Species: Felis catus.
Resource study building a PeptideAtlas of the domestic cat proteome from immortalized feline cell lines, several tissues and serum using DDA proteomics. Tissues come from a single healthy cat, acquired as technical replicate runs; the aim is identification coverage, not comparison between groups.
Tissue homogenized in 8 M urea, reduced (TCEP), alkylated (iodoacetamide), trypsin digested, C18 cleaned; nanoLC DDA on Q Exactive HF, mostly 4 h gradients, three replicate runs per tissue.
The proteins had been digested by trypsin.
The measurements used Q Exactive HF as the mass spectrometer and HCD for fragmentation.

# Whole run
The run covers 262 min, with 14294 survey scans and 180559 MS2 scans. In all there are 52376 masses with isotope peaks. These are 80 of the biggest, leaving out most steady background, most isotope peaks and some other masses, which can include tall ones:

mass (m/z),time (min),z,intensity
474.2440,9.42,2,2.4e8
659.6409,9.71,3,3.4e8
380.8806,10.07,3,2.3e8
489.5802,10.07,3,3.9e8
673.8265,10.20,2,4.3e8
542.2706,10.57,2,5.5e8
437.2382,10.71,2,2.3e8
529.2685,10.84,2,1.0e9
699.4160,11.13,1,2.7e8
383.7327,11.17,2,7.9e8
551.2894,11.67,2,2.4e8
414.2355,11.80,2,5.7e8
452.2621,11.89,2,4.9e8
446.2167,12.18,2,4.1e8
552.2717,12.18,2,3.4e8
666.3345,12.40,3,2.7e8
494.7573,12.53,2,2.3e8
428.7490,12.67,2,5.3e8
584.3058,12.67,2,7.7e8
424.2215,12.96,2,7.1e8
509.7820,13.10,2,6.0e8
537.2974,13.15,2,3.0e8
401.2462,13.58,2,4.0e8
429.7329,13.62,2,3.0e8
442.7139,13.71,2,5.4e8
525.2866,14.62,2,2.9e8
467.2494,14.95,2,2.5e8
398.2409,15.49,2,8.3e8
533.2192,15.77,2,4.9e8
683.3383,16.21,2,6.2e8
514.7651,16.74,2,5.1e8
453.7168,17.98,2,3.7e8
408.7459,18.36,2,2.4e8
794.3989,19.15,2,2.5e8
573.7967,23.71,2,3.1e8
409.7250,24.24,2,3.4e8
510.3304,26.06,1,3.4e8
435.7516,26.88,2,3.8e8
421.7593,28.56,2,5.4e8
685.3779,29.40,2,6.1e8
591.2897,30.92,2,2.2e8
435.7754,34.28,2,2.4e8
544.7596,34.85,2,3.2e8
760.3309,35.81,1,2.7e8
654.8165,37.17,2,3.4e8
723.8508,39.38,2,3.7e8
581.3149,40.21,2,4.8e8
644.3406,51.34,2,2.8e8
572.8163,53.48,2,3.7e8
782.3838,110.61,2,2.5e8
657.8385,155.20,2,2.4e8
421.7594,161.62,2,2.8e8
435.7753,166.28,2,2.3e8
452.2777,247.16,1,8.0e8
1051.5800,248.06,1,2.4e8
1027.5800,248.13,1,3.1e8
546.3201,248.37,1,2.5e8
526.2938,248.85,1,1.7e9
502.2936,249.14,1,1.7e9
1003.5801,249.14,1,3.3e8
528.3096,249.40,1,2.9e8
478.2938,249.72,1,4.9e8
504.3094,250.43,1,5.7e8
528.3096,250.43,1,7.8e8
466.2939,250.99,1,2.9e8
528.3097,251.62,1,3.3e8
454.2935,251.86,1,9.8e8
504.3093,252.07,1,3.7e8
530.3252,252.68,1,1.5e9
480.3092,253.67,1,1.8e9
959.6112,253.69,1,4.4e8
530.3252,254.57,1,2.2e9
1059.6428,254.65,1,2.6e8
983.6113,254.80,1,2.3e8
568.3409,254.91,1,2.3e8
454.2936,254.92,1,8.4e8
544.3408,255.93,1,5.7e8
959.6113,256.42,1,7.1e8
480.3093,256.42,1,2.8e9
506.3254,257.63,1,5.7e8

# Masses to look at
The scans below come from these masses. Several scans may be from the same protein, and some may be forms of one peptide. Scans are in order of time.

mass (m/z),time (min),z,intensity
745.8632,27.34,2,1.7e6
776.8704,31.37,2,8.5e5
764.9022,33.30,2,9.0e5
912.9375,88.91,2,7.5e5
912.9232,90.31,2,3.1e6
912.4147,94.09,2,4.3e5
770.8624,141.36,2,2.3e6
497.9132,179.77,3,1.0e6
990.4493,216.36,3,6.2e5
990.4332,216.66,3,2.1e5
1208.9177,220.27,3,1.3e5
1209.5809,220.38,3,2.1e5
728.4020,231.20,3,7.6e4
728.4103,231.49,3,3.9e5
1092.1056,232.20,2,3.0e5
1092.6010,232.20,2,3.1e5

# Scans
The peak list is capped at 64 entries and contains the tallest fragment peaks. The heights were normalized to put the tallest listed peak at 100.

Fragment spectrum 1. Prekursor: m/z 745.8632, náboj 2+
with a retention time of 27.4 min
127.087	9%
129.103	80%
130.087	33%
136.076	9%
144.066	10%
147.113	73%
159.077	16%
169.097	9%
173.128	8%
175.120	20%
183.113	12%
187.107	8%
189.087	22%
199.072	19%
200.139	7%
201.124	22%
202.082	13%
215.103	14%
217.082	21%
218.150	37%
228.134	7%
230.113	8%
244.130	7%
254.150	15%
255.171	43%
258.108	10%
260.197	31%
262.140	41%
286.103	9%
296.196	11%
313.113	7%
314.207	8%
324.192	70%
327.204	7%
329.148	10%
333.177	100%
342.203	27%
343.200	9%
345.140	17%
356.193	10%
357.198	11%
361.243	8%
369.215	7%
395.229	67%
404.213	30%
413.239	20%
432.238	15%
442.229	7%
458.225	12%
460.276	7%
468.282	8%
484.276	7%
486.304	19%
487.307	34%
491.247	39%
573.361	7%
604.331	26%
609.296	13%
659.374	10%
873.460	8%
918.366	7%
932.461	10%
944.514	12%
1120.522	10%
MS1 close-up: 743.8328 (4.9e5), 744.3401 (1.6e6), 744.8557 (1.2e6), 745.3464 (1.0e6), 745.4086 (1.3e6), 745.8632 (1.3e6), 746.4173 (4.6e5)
Peak labels:
129.10: y1-H2O
147.11: y1
130.09: y1-NH3
260.20: y2
215.10: b2
932.46: y8
187.11: a2
573.36: y5
918.37: b8
460.28: y4
Ranking:
#1 VDSEKEDDIAELK - 99%
Source protein: Rap1 GTPase-GDP dissociation stimulator 1 (RAP1GDS1, A0ABI7Y9G1)

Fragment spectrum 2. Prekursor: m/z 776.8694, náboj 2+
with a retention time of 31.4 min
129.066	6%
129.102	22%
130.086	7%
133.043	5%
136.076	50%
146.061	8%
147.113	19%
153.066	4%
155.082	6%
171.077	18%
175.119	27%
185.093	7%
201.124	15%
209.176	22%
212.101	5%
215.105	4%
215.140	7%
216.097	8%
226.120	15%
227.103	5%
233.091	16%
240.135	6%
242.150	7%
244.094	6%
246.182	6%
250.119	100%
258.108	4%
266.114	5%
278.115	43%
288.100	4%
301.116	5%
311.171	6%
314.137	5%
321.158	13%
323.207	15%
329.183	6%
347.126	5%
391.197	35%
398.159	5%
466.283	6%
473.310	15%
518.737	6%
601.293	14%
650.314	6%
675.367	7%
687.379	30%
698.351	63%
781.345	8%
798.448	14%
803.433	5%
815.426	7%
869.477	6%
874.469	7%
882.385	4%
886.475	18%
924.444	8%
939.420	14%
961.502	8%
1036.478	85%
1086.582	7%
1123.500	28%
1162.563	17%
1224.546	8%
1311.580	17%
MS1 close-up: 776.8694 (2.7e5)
Peak labels:
1036.48: y10
391.20: y3
1123.50: y11
175.12: y1
1162.56: b13
1311.58: y13
939.42: y9
781.35: y7
1224.55: y12
242.15: b3
311.17: b4-H2O
329.18: b4
129.07: b2
650.31: y6
518.74: y10 2+
Ranking:
#1 AGLSTSPSAMASTSER - 99%
Source protein: HECT and RLD domain containing E3 ubiquitin protein ligase family member 1 (HERC1, A0ABI7Z9M4)

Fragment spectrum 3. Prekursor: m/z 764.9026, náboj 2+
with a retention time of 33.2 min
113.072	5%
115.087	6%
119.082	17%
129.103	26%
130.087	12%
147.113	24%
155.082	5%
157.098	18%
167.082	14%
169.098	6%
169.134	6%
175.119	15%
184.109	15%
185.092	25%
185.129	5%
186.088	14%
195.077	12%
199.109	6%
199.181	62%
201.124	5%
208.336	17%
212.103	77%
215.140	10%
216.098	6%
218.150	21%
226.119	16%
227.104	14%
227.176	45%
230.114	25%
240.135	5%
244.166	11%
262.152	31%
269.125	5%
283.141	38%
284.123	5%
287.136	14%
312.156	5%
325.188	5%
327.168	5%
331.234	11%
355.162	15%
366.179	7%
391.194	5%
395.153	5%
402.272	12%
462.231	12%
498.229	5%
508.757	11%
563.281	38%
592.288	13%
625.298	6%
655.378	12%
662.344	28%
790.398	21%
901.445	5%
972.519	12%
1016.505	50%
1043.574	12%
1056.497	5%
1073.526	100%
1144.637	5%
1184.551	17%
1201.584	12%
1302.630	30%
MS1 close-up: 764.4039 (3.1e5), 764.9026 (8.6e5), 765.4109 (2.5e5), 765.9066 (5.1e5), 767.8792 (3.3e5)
Peak labels:
1073.53: y10
212.10: int. TQ-H2O
199.18: a2
1016.51: y9
227.18: b2
563.28: y5
283.14: int. QGP
262.15: y2
1302.63: y12
662.34: y6
230.11: int. TQ
790.40: y7
1184.55: y11-NH3
355.16: int. PEQ
175.12: y1
227.10: int. PE
186.09: int. QG
287.14: int. TQG
592.29: y11-H2O 2+
1201.58: y11
462.23: y4
508.76: y9 2+
215.14: int. LT
199.11: int. PE-CO
391.19: y3
155.08: int. GP
284.12: int. GPE
269.13: int. TQG-H2O
201.12: int. VT
1056.50: y10-NH3
901.45: y8-H2O
Ranking:
#1 ILTQGPEQVTAESR - 99%
Source protein: Protein prune homolog 2 (PRUNE2, A0ABI7YT63)

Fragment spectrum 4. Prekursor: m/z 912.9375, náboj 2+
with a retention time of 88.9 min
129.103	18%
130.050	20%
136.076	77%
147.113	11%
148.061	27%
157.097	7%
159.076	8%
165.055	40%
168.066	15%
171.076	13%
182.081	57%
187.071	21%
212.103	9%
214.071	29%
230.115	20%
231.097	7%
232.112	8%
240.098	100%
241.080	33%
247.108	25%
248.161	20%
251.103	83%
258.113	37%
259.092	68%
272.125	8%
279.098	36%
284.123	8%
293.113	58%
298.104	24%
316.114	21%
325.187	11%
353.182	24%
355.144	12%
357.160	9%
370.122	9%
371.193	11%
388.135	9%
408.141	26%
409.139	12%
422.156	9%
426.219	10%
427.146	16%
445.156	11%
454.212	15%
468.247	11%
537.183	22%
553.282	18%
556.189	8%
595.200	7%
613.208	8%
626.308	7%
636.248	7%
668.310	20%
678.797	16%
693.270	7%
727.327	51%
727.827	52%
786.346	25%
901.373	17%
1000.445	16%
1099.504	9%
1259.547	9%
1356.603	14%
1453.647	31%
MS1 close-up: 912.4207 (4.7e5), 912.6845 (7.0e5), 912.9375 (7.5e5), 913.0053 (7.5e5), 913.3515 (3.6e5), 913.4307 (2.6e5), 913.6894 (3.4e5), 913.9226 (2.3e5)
Peak labels:
136.08: Y immonium
786.35: y7
248.16: y2
129.10: y1-H2O
901.37: y8
1000.45: y9
468.25: y4
147.11: y1
1099.50: y10
1259.55: y11
626.31: y6
Ranking:
#1 AGRLPAC[Carbamidomethyl]VVDC[Carbamidomethyl]GTGYTK - 90%
Source protein: Actin related protein 3 (ACTR3, A0ABI7YWM1)

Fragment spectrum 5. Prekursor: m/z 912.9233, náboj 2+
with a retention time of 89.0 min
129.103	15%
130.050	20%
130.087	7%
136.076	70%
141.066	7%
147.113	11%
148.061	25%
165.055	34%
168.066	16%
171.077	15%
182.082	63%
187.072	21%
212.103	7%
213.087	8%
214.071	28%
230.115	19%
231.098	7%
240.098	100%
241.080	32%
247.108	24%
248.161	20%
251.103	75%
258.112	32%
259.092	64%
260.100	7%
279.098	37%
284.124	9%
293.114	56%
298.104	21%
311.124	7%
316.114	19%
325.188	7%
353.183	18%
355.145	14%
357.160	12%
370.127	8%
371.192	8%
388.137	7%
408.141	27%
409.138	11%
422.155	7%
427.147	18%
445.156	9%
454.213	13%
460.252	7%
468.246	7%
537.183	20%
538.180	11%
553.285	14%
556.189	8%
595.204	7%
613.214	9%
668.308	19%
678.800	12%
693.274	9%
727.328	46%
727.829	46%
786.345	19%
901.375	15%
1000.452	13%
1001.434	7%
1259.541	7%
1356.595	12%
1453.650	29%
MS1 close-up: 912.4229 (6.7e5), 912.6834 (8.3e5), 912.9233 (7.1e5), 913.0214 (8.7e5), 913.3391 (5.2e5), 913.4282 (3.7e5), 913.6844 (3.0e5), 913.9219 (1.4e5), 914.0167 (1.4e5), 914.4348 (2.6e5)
The same precursor as scan 4 and at about the same time. The peaks in common include scan 4's y1, y2, y4, y7, y8 and y11.
Peak labels:
136.08: Y immonium
248.16: y2
786.35: y7
129.10: y1-H2O
901.38: y8
147.11: y1
130.09: y1-NH3
468.25: y4
1259.54: y11
Ranking:
#1 AGRLPAC[Carbamidomethyl]VVDC[Carbamidomethyl]GTGYTK - 90%
Source protein: Actin related protein 3 (ACTR3, A0ABI7YWM1)

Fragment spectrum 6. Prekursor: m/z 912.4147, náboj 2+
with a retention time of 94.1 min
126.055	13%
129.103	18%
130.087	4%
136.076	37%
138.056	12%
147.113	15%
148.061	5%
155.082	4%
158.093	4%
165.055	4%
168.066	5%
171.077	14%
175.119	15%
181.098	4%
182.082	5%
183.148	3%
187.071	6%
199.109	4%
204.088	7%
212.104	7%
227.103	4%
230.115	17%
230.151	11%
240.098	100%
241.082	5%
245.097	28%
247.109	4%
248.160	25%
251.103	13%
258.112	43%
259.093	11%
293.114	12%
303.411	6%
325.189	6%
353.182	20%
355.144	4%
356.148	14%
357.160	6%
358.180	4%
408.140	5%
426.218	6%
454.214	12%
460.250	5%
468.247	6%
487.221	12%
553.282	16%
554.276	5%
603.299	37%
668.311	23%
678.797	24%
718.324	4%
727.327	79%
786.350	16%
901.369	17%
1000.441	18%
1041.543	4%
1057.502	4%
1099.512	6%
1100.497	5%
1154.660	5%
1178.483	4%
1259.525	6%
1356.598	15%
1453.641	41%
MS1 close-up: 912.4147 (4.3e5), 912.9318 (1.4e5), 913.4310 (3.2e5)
Peak labels:
240.10: b3-H2O
727.33: y13 2+
258.11: b3
1453.64: y13
136.08: Y immonium
248.16: y2
678.80: y12 2+
668.31: int. PPC[Carbamidomethyl]VVD
353.18: b4-H2O
1000.44: y9
129.10: y1-H2O
230.12: a3
901.37: y8
553.28: int. PPC[Carbamidomethyl]VV
786.35: y7
1356.60: b13
147.11: y1
171.08: b2
454.21: int. PPC[Carbamidomethyl]V
230.15: y2-H2O
1259.53: y11
1099.51: y10
468.25: b5
357.16: int. PC[Carbamidomethyl]V
718.32: y13-H2O 2+
130.09: y1-NH3
355.14: int. PPC[Carbamidomethyl]
Ranking:
#1 [Acetyl]-AGSLPPC[Carbamidomethyl]VVDC[Carbamidomethyl]GTGYTK - 99%
Source protein: a variant or close relative of Actin related protein 3 (ACTR3, A0ABI7YWM1)

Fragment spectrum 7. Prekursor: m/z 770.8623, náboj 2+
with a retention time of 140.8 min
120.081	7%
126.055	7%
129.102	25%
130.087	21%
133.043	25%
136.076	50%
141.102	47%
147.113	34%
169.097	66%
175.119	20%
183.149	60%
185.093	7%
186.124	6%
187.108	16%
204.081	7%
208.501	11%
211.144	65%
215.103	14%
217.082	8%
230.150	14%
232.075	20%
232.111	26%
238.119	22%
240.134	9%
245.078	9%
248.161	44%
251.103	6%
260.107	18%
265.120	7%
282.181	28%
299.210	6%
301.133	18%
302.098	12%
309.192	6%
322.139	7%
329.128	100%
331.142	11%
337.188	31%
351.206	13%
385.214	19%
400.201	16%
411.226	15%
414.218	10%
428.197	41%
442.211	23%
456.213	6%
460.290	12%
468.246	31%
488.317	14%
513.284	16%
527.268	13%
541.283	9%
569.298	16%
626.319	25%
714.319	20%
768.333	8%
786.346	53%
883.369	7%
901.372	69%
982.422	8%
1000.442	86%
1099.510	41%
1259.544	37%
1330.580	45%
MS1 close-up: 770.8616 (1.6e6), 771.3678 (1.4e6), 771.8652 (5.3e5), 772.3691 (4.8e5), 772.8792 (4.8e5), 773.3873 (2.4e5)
Against scan 5, this peptide measures about 284.12 Da lighter. Recurring here: that scan's y1, y2, y4, y7, y8 and y11.
Peak labels:
329.13: int. PAC[Carbamidomethyl]
1000.44: y9
901.37: y8
169.10: int. PA
211.14: b2
183.15: a2
786.35: y7
136.08: Y immonium
141.10: int. PA-CO
1330.58: y12
248.16: y2
428.20: int. PAC[Carbamidomethyl]V
1099.51: y10
1259.54: y11
147.11: y1
468.25: y4
282.18: b3
232.11: int. C[Carbamidomethyl]V-CO
133.04: C(cam) immonium
626.32: y6
129.10: y1-H2O
442.21: b4
130.09: y1-NH3
714.32: y13 2+
232.08: int. AC[Carbamidomethyl]
260.11: int. C[Carbamidomethyl]V
569.30: y5
187.11: int. VD-CO
513.28: a5
411.23: y3
230.15: y2-H2O
215.10: int. VD
527.27: int. PAC[Carbamidomethyl]VV
331.14: int. AC[Carbamidomethyl]V
414.22: a4
541.28: b5
768.33: y7-H2O
883.37: y8-H2O
204.08: int. AC[Carbamidomethyl]-CO
322.14: int. TGY
265.12: int. YT
Ranking:
#1 LPAC[Carbamidomethyl]VVDC[Carbamidomethyl]GTGYTK - 99%
Source protein: Actin related protein 3 (ACTR3, A0ABI7YWM1)

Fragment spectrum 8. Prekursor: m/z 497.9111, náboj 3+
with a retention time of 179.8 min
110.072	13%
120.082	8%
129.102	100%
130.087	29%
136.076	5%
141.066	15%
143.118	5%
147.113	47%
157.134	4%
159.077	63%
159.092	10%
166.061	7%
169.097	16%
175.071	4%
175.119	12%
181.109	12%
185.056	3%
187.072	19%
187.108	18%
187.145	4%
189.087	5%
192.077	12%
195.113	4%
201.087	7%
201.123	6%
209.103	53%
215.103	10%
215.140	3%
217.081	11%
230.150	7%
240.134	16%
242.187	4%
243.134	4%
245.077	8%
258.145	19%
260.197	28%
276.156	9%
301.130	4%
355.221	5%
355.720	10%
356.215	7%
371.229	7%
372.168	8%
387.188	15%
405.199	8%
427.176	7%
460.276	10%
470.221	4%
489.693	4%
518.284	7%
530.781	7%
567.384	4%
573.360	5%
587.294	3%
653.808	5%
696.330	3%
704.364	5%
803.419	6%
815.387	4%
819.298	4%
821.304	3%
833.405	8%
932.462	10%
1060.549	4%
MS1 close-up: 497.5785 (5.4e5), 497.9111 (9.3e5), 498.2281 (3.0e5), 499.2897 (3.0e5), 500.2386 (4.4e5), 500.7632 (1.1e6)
Peak labels:
129.10: y1-H2O
147.11: y1
130.09: y1-NH3
260.20: y2
187.11: a2
387.19: int. EKE
932.46: y8
460.28: y4
215.10: b2
530.78: y9 2+
371.23: y3-H2O
803.42: y7
573.36: y5
1060.55: y9
242.19: y2-H2O
696.33: y12 2+
Ranking:
#1 VDSEKEDDIAELK selected as M+1 - 99%
Source protein: Rap1 GTPase-GDP dissociation stimulator 1 (RAP1GDS1, A0ABI7Y9G1)

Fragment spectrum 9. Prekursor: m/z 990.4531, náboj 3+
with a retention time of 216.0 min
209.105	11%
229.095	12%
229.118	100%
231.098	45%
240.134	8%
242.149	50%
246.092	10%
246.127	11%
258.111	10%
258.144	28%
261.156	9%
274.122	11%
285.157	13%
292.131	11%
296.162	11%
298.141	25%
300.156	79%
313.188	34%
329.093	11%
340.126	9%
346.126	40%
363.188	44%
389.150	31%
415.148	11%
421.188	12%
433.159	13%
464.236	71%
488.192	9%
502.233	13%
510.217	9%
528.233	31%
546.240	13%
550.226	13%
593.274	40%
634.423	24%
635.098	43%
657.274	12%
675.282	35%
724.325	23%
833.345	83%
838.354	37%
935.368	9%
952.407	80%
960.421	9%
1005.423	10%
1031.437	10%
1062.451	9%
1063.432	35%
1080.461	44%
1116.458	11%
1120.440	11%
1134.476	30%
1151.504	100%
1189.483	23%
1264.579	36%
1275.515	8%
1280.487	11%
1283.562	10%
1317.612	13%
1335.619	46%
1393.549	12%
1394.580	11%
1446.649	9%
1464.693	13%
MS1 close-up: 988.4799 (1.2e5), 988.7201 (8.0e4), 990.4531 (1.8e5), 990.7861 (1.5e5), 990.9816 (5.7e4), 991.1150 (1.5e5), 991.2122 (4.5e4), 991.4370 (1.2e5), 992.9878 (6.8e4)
Peak labels:
1151.50: y10
229.12: int. LD
952.41: y8
300.16: int. LEG
464.24: y4
242.15: int. LQ
1335.62: y12
231.10: b2
363.19: y3
1080.46: y9
593.27: y5
346.13: b3
838.35: y7
1264.58: y11
675.28: b6
1063.43: y9-NH3
313.19: int. LQA
389.15: int. C[Carbamidomethyl]LD
528.23: b5-H2O
1134.48: y10-NH3
258.14: y2-H2O
724.33: y6
433.16: b4
502.23: int. LDC[Carbamidomethyl]L
1317.61: y12-H2O
546.24: b5
657.27: b6-H2O
229.10: int. NN
1393.55: b12
1280.49: b11
415.15: b4-H2O
274.12: int. C[Carbamidomethyl]L
1120.44: b10
246.13: int. C[Carbamidomethyl]L-CO
246.09: int. NM
1005.42: b9
935.37: y8-NH3
1446.65: y13-NH3
1062.45: y9-H2O
488.19: int. QNNM
Ranking:
#1 TEDSLEGC[Carbamidomethyl]LDC[Carbamidomethyl]LLQALAQNNMETSEK - 99%
Source protein: Rap1 GTPase-GDP dissociation stimulator 1 (RAP1GDS1, A0ABI7Y9G1)

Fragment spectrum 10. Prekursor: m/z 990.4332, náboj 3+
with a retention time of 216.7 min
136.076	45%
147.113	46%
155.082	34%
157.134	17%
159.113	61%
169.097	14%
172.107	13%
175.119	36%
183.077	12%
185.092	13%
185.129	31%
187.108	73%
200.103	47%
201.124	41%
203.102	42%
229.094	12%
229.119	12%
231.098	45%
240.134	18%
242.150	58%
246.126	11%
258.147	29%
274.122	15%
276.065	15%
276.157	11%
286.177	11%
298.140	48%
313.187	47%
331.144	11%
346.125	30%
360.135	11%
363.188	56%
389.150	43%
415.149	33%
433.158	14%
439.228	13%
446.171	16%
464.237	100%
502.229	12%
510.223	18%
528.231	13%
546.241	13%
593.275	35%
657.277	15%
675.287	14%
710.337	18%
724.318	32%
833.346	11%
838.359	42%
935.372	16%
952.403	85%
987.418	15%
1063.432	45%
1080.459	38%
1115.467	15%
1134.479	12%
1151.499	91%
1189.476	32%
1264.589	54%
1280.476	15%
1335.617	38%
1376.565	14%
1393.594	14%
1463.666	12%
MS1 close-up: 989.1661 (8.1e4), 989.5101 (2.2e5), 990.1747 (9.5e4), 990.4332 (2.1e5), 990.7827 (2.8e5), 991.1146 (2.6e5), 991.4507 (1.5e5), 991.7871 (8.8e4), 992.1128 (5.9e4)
The same precursor as scan 9. Recurring here: that scan's y5, y6, y7, y8, y9, y10, y11 and y12.
Peak labels:
464.24: y4
1151.50: y10
952.40: y8
242.15: int. LQ
363.19: y3
1264.59: y11
313.19: int. LQA
200.10: int. QA
147.11: y1
231.10: b2
1063.43: y9-NH3
389.15: int. C[Carbamidomethyl]LD
838.36: y7
203.10: a2
201.12: int. SL
1335.62: y12
1080.46: y9
593.28: y5
415.15: b4-H2O
724.32: y6
185.13: int. AL
346.13: b3
258.15: y2-H2O
157.13: int. AL-CO
446.17: int. GC[Carbamidomethyl]LD
935.37: y8-NH3
657.28: b6-H2O
987.42: b9-H2O
274.12: int. C[Carbamidomethyl]L
276.07: int. DC[Carbamidomethyl]
1280.48: b11
675.29: b6
433.16: b4
528.23: b5-H2O
546.24: b5
172.11: int. QA-CO
1134.48: y10-NH3
1463.67: y13
229.12: int. LD
502.23: int. LDC[Carbamidomethyl]L
229.09: int. NN
331.14: int. GC[Carbamidomethyl]L
276.16: y2
246.13: int. C[Carbamidomethyl]L-CO
360.14: int. NNM
Ranking:
#1 TEDSLEGC[Carbamidomethyl]LDC[Carbamidomethyl]LLQALAQNNMETSEK - 90%
Source protein: Rap1 GTPase-GDP dissociation stimulator 1 (RAP1GDS1, A0ABI7Y9G1)

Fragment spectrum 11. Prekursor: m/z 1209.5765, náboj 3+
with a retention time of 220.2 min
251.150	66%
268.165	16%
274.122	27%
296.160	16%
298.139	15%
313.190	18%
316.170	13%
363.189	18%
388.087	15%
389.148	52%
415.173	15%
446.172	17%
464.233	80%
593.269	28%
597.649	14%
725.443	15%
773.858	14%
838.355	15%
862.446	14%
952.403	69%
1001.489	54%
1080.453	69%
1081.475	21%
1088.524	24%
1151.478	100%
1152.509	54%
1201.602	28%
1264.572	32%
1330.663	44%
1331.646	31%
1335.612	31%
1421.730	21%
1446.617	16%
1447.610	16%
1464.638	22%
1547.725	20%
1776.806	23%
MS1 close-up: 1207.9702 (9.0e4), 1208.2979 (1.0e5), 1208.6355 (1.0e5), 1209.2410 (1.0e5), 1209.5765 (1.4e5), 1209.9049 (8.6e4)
Peak labels:
1151.48: y10
464.23: y4
1080.45: y9
952.40: y8
1001.49: b9
389.15: int. C[Carbamidomethyl]LD
1330.66: b12
1264.57: y11
1335.61: y12
1201.60: b11
593.27: y5
274.12: int. C[Carbamidomethyl]L
1088.52: b10
1547.73: b14
363.19: y3
268.17: b3-H2O
838.36: y7
Ranking:
#1 ITAVDRTEDSLEGC[Carbamidomethyl]LDC[Carbamidomethyl]LLQALAQNNMETSEK selected as M+2 - 80%
#2 ITAVDRTEDSLEGC[Carbamidomethyl]LDC[Carbamidomethyl]LLQ[Deamidated]ALAQNNMETSEK selected as M+1 - 10%
Source protein: Rap1 GTPase-GDP dissociation stimulator 1 (RAP1GDS1, A0ABI7Y9G1)

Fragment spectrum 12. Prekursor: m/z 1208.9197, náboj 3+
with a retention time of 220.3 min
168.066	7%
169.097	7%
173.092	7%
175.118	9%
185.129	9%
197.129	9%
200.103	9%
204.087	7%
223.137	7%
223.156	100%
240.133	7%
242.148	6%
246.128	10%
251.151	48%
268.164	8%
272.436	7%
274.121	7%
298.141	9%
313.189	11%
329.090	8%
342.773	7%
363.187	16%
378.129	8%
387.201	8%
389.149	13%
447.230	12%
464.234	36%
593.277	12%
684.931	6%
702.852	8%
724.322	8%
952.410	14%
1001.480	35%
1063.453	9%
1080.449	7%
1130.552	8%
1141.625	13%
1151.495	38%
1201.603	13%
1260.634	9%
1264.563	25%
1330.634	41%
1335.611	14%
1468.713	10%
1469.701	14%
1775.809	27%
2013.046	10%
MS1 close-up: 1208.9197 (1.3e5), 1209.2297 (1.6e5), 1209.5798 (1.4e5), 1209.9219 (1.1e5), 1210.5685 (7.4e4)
Compared with scan 9, this peptide measures about 655.40 Da heavier. Recurring here: that scan's y4, y5, y6, y8, y9, y10, y11 and y12. Moved by the same mass: scan 9's b10 to 1775.81 (b16 here).
Peak labels:
1330.63: b12
1151.50: y10
464.23: y4
1001.48: b9
1775.81: b16
1264.56: y11
363.19: y3
1335.61: y12
952.41: y8
1201.60: b11
389.15: int. C[Carbamidomethyl]LD
593.28: y5
313.19: int. LQA
246.13: int. C[Carbamidomethyl]L-CO
200.10: int. QA
185.13: int. AL
1063.45: y9-NH3
197.13: b2-H2O
387.20: int. RTE
724.32: y6
268.16: b3-H2O
1080.45: y9
274.12: int. C[Carbamidomethyl]L
173.09: y3-H2O 2+
242.15: int. LQ
Ranking:
#1 ITAVDRTEDSLEGC[Carbamidomethyl]LDC[Carbamidomethyl]LLQALAQNNMETSEK - 90%
Source protein: Rap1 GTPase-GDP dissociation stimulator 1 (RAP1GDS1, A0ABI7Y9G1)

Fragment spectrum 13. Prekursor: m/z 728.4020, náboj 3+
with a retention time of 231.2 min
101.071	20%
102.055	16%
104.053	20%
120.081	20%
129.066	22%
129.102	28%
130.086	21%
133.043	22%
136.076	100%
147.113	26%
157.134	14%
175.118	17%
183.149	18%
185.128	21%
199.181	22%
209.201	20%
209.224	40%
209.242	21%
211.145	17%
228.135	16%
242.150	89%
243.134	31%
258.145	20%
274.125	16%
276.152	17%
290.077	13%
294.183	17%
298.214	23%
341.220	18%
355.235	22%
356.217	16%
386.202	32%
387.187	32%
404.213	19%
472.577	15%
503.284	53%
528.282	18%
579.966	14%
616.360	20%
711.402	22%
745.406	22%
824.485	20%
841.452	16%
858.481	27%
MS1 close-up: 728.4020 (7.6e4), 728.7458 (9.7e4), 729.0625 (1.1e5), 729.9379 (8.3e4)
Peak labels:
242.15: b2
503.28: y4
386.20: y3-H2O
387.19: y3-NH3
243.13: int. LE
129.10: y1-H2O
858.48: y7
147.11: y1
745.41: y6
711.40: b7
129.07: int. AG
133.04: C(cam) immonium
355.24: b3
130.09: y1-NH3
101.07: Q immonium
824.49: b8
616.36: y5
258.15: y2-H2O
404.21: y3
341.22: int. QLV
276.15: y2
228.14: int. VQ
102.06: E immonium
356.22: int. LLE
841.45: y7-NH3
290.08: int. EC[Carbamidomethyl]
Ranking:
#1 LQLVEAGLVEC[Carbamidomethyl]LLEIVQEK - 99%
Source protein: Rap1 GTPase-GDP dissociation stimulator 1 (RAP1GDS1, A0ABI7Y9G1)

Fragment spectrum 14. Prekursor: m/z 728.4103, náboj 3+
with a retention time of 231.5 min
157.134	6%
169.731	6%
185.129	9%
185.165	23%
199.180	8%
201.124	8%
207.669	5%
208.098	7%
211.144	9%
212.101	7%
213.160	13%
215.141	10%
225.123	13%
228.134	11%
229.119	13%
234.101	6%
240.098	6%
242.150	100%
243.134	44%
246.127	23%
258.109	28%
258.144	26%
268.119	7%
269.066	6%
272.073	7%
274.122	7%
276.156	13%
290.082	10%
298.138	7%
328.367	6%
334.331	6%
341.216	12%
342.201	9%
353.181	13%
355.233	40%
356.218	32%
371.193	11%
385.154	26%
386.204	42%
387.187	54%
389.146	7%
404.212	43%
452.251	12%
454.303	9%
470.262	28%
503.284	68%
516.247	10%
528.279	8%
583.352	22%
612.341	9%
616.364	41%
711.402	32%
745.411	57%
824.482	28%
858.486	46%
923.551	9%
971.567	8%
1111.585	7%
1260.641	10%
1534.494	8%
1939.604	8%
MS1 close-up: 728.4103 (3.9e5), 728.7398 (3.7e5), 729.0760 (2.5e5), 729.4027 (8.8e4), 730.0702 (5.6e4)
Same precursor as scan 13 and at about the same time. The peaks in common include scan 13's b7, b8, y2, y3, y4, y5, y6 and y7.
Peak labels:
242.15: b2
503.28: y4
745.41: y6
387.19: y3-NH3
858.49: y7
243.13: int. LE
404.21: y3
386.20: y3-H2O
616.36: y5
355.23: b3
711.40: b7
356.22: int. LLE
470.26: int. QLVE
824.48: b8
258.11: int. QE
258.14: y2-H2O
185.17: int. LV-CO
246.13: int. C[Carbamidomethyl]L-CO
583.35: b5
276.16: y2
225.12: b2-NH3
213.16: int. LV
229.12: int. VE
341.22: int. QLV
371.19: int. EAGL
228.13: int. VQ
290.08: int. EC[Carbamidomethyl]
1260.64: y10
516.25: int. EC[Carbamidomethyl]LL
454.30: b4
923.55: b9
342.20: int. LVE
201.12: int. VE-CO
971.57: y8
389.15: int. VEC[Carbamidomethyl]
274.12: int. C[Carbamidomethyl]L
240.10: int. QE-H2O
Ranking:
#1 LQLVEAGLVEC[Carbamidomethyl]LLEIVQEK - 99%
Source protein: Rap1 GTPase-GDP dissociation stimulator 1 (RAP1GDS1, A0ABI7Y9G1)

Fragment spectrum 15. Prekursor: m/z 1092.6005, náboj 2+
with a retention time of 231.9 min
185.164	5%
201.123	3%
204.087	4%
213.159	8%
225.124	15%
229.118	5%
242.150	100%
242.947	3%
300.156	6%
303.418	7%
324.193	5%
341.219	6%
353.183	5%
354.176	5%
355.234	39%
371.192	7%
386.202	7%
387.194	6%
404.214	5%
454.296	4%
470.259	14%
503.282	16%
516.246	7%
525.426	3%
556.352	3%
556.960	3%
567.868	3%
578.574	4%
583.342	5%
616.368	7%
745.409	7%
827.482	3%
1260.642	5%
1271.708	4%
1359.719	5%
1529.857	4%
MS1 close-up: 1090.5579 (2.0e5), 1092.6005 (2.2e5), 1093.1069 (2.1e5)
Peak labels:
242.15: b2
355.23: b3
503.28: y4
225.12: b2-NH3
470.26: int. QLVE
213.16: int. LV
745.41: y6
371.19: int. EAGL
386.20: y3-H2O
516.25: int. EC[Carbamidomethyl]LL
616.37: y5
341.22: int. QLV
300.16: int. VEA
229.12: int. VE
404.21: y3
1260.64: y10
583.34: b5
1359.72: y11
185.16: int. LV-CO
201.12: int. VE-CO
Ranking:
#1 LQLVEAGLVEC[Carbamidomethyl]LLEIVQEK selected as M+1 - 99%
Source protein: Rap1 GTPase-GDP dissociation stimulator 1 (RAP1GDS1, A0ABI7Y9G1)

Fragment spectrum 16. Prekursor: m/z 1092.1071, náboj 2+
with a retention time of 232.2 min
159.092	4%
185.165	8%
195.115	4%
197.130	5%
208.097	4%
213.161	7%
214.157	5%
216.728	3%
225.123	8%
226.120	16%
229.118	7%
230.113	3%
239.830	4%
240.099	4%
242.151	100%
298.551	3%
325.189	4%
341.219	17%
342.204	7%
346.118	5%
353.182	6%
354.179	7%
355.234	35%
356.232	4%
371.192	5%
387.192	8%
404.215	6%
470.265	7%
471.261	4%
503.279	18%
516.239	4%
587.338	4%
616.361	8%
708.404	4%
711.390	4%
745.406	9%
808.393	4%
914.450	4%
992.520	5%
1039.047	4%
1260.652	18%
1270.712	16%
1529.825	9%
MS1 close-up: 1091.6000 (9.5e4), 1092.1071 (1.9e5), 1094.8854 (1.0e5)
The same neutral mass as scan 14, in a different charge state. Recurring here: that scan's b2, b3, y3, y4, y5, y6 and y10.
Peak labels:
242.15: b2
355.23: b3
1260.65: y10
503.28: y4
341.22: int. QLV
745.41: y6
1529.83: y13
185.17: int. LV-CO
225.12: b2-NH3
387.19: y3-NH3
616.36: y5
213.16: int. LV
229.12: int. VE
470.27: int. QLVE
342.20: int. LVE
404.22: y3
214.16: a2
371.19: int. EAGL
Ranking:
#1 LQLVEAGLVEC[Carbamidomethyl]LLEIVQEK - 99%
Source protein: Rap1 GTPase-GDP dissociation stimulator 1 (RAP1GDS1, A0ABI7Y9G1)

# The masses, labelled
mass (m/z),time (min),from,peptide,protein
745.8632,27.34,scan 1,VDSEKEDDIAELK,RAP1GDS1
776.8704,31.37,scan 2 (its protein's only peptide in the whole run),AGLSTSPSAMASTSER,HERC1 (rests on one peptide)
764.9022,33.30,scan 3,ILTQGPEQVTAESR,PRUNE2
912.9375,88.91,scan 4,AGRLPAC[Carbamidomethyl]VVDC[Carbamidomethyl]GTGYTK,ACTR3
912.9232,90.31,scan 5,AGRLPAC[Carbamidomethyl]VVDC[Carbamidomethyl]GTGYTK,ACTR3
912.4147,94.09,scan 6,[Acetyl]-AGSLPPC[Carbamidomethyl]VVDC[Carbamidomethyl]GTGYTK,a variant or close relative of ACTR3
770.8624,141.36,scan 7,LPAC[Carbamidomethyl]VVDC[Carbamidomethyl]GTGYTK,ACTR3
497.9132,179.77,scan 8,VDSEKEDDIAELK selected as M+1,RAP1GDS1
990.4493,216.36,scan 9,TEDSLEGC[Carbamidomethyl]LDC[Carbamidomethyl]LLQALAQNNMETSEK,RAP1GDS1
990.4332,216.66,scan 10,TEDSLEGC[Carbamidomethyl]LDC[Carbamidomethyl]LLQALAQNNMETSEK,RAP1GDS1
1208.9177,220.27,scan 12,ITAVDRTEDSLEGC[Carbamidomethyl]LDC[Carbamidomethyl]LLQALAQNNMETSEK,RAP1GDS1
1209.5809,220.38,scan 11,ITAVDRTEDSLEGC[Carbamidomethyl]LDC[Carbamidomethyl]LLQALAQNNMETSEK selected as M+2 (uncertain),RAP1GDS1
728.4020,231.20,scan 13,LQLVEAGLVEC[Carbamidomethyl]LLEIVQEK,RAP1GDS1
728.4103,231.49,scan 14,LQLVEAGLVEC[Carbamidomethyl]LLEIVQEK,RAP1GDS1
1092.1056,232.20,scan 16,LQLVEAGLVEC[Carbamidomethyl]LLEIVQEK,RAP1GDS1
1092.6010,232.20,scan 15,LQLVEAGLVEC[Carbamidomethyl]LLEIVQEK selected as M+1,RAP1GDS1

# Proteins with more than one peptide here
- Scans 1, 8, 9, 10, 11, 12, 13, 14, 15 and 16: 4 peptides of Rap1 GTPase-GDP dissociation stimulator 1 (RAP1GDS1, A0ABI7Y9G1). These scans cover residues 13-44 and 259-290 of its 607 residues.
- Scans 4, 5, 6 and 7: 3 peptides of Actin related protein 3 (ACTR3, A0ABI7YWM1) or of its close relatives.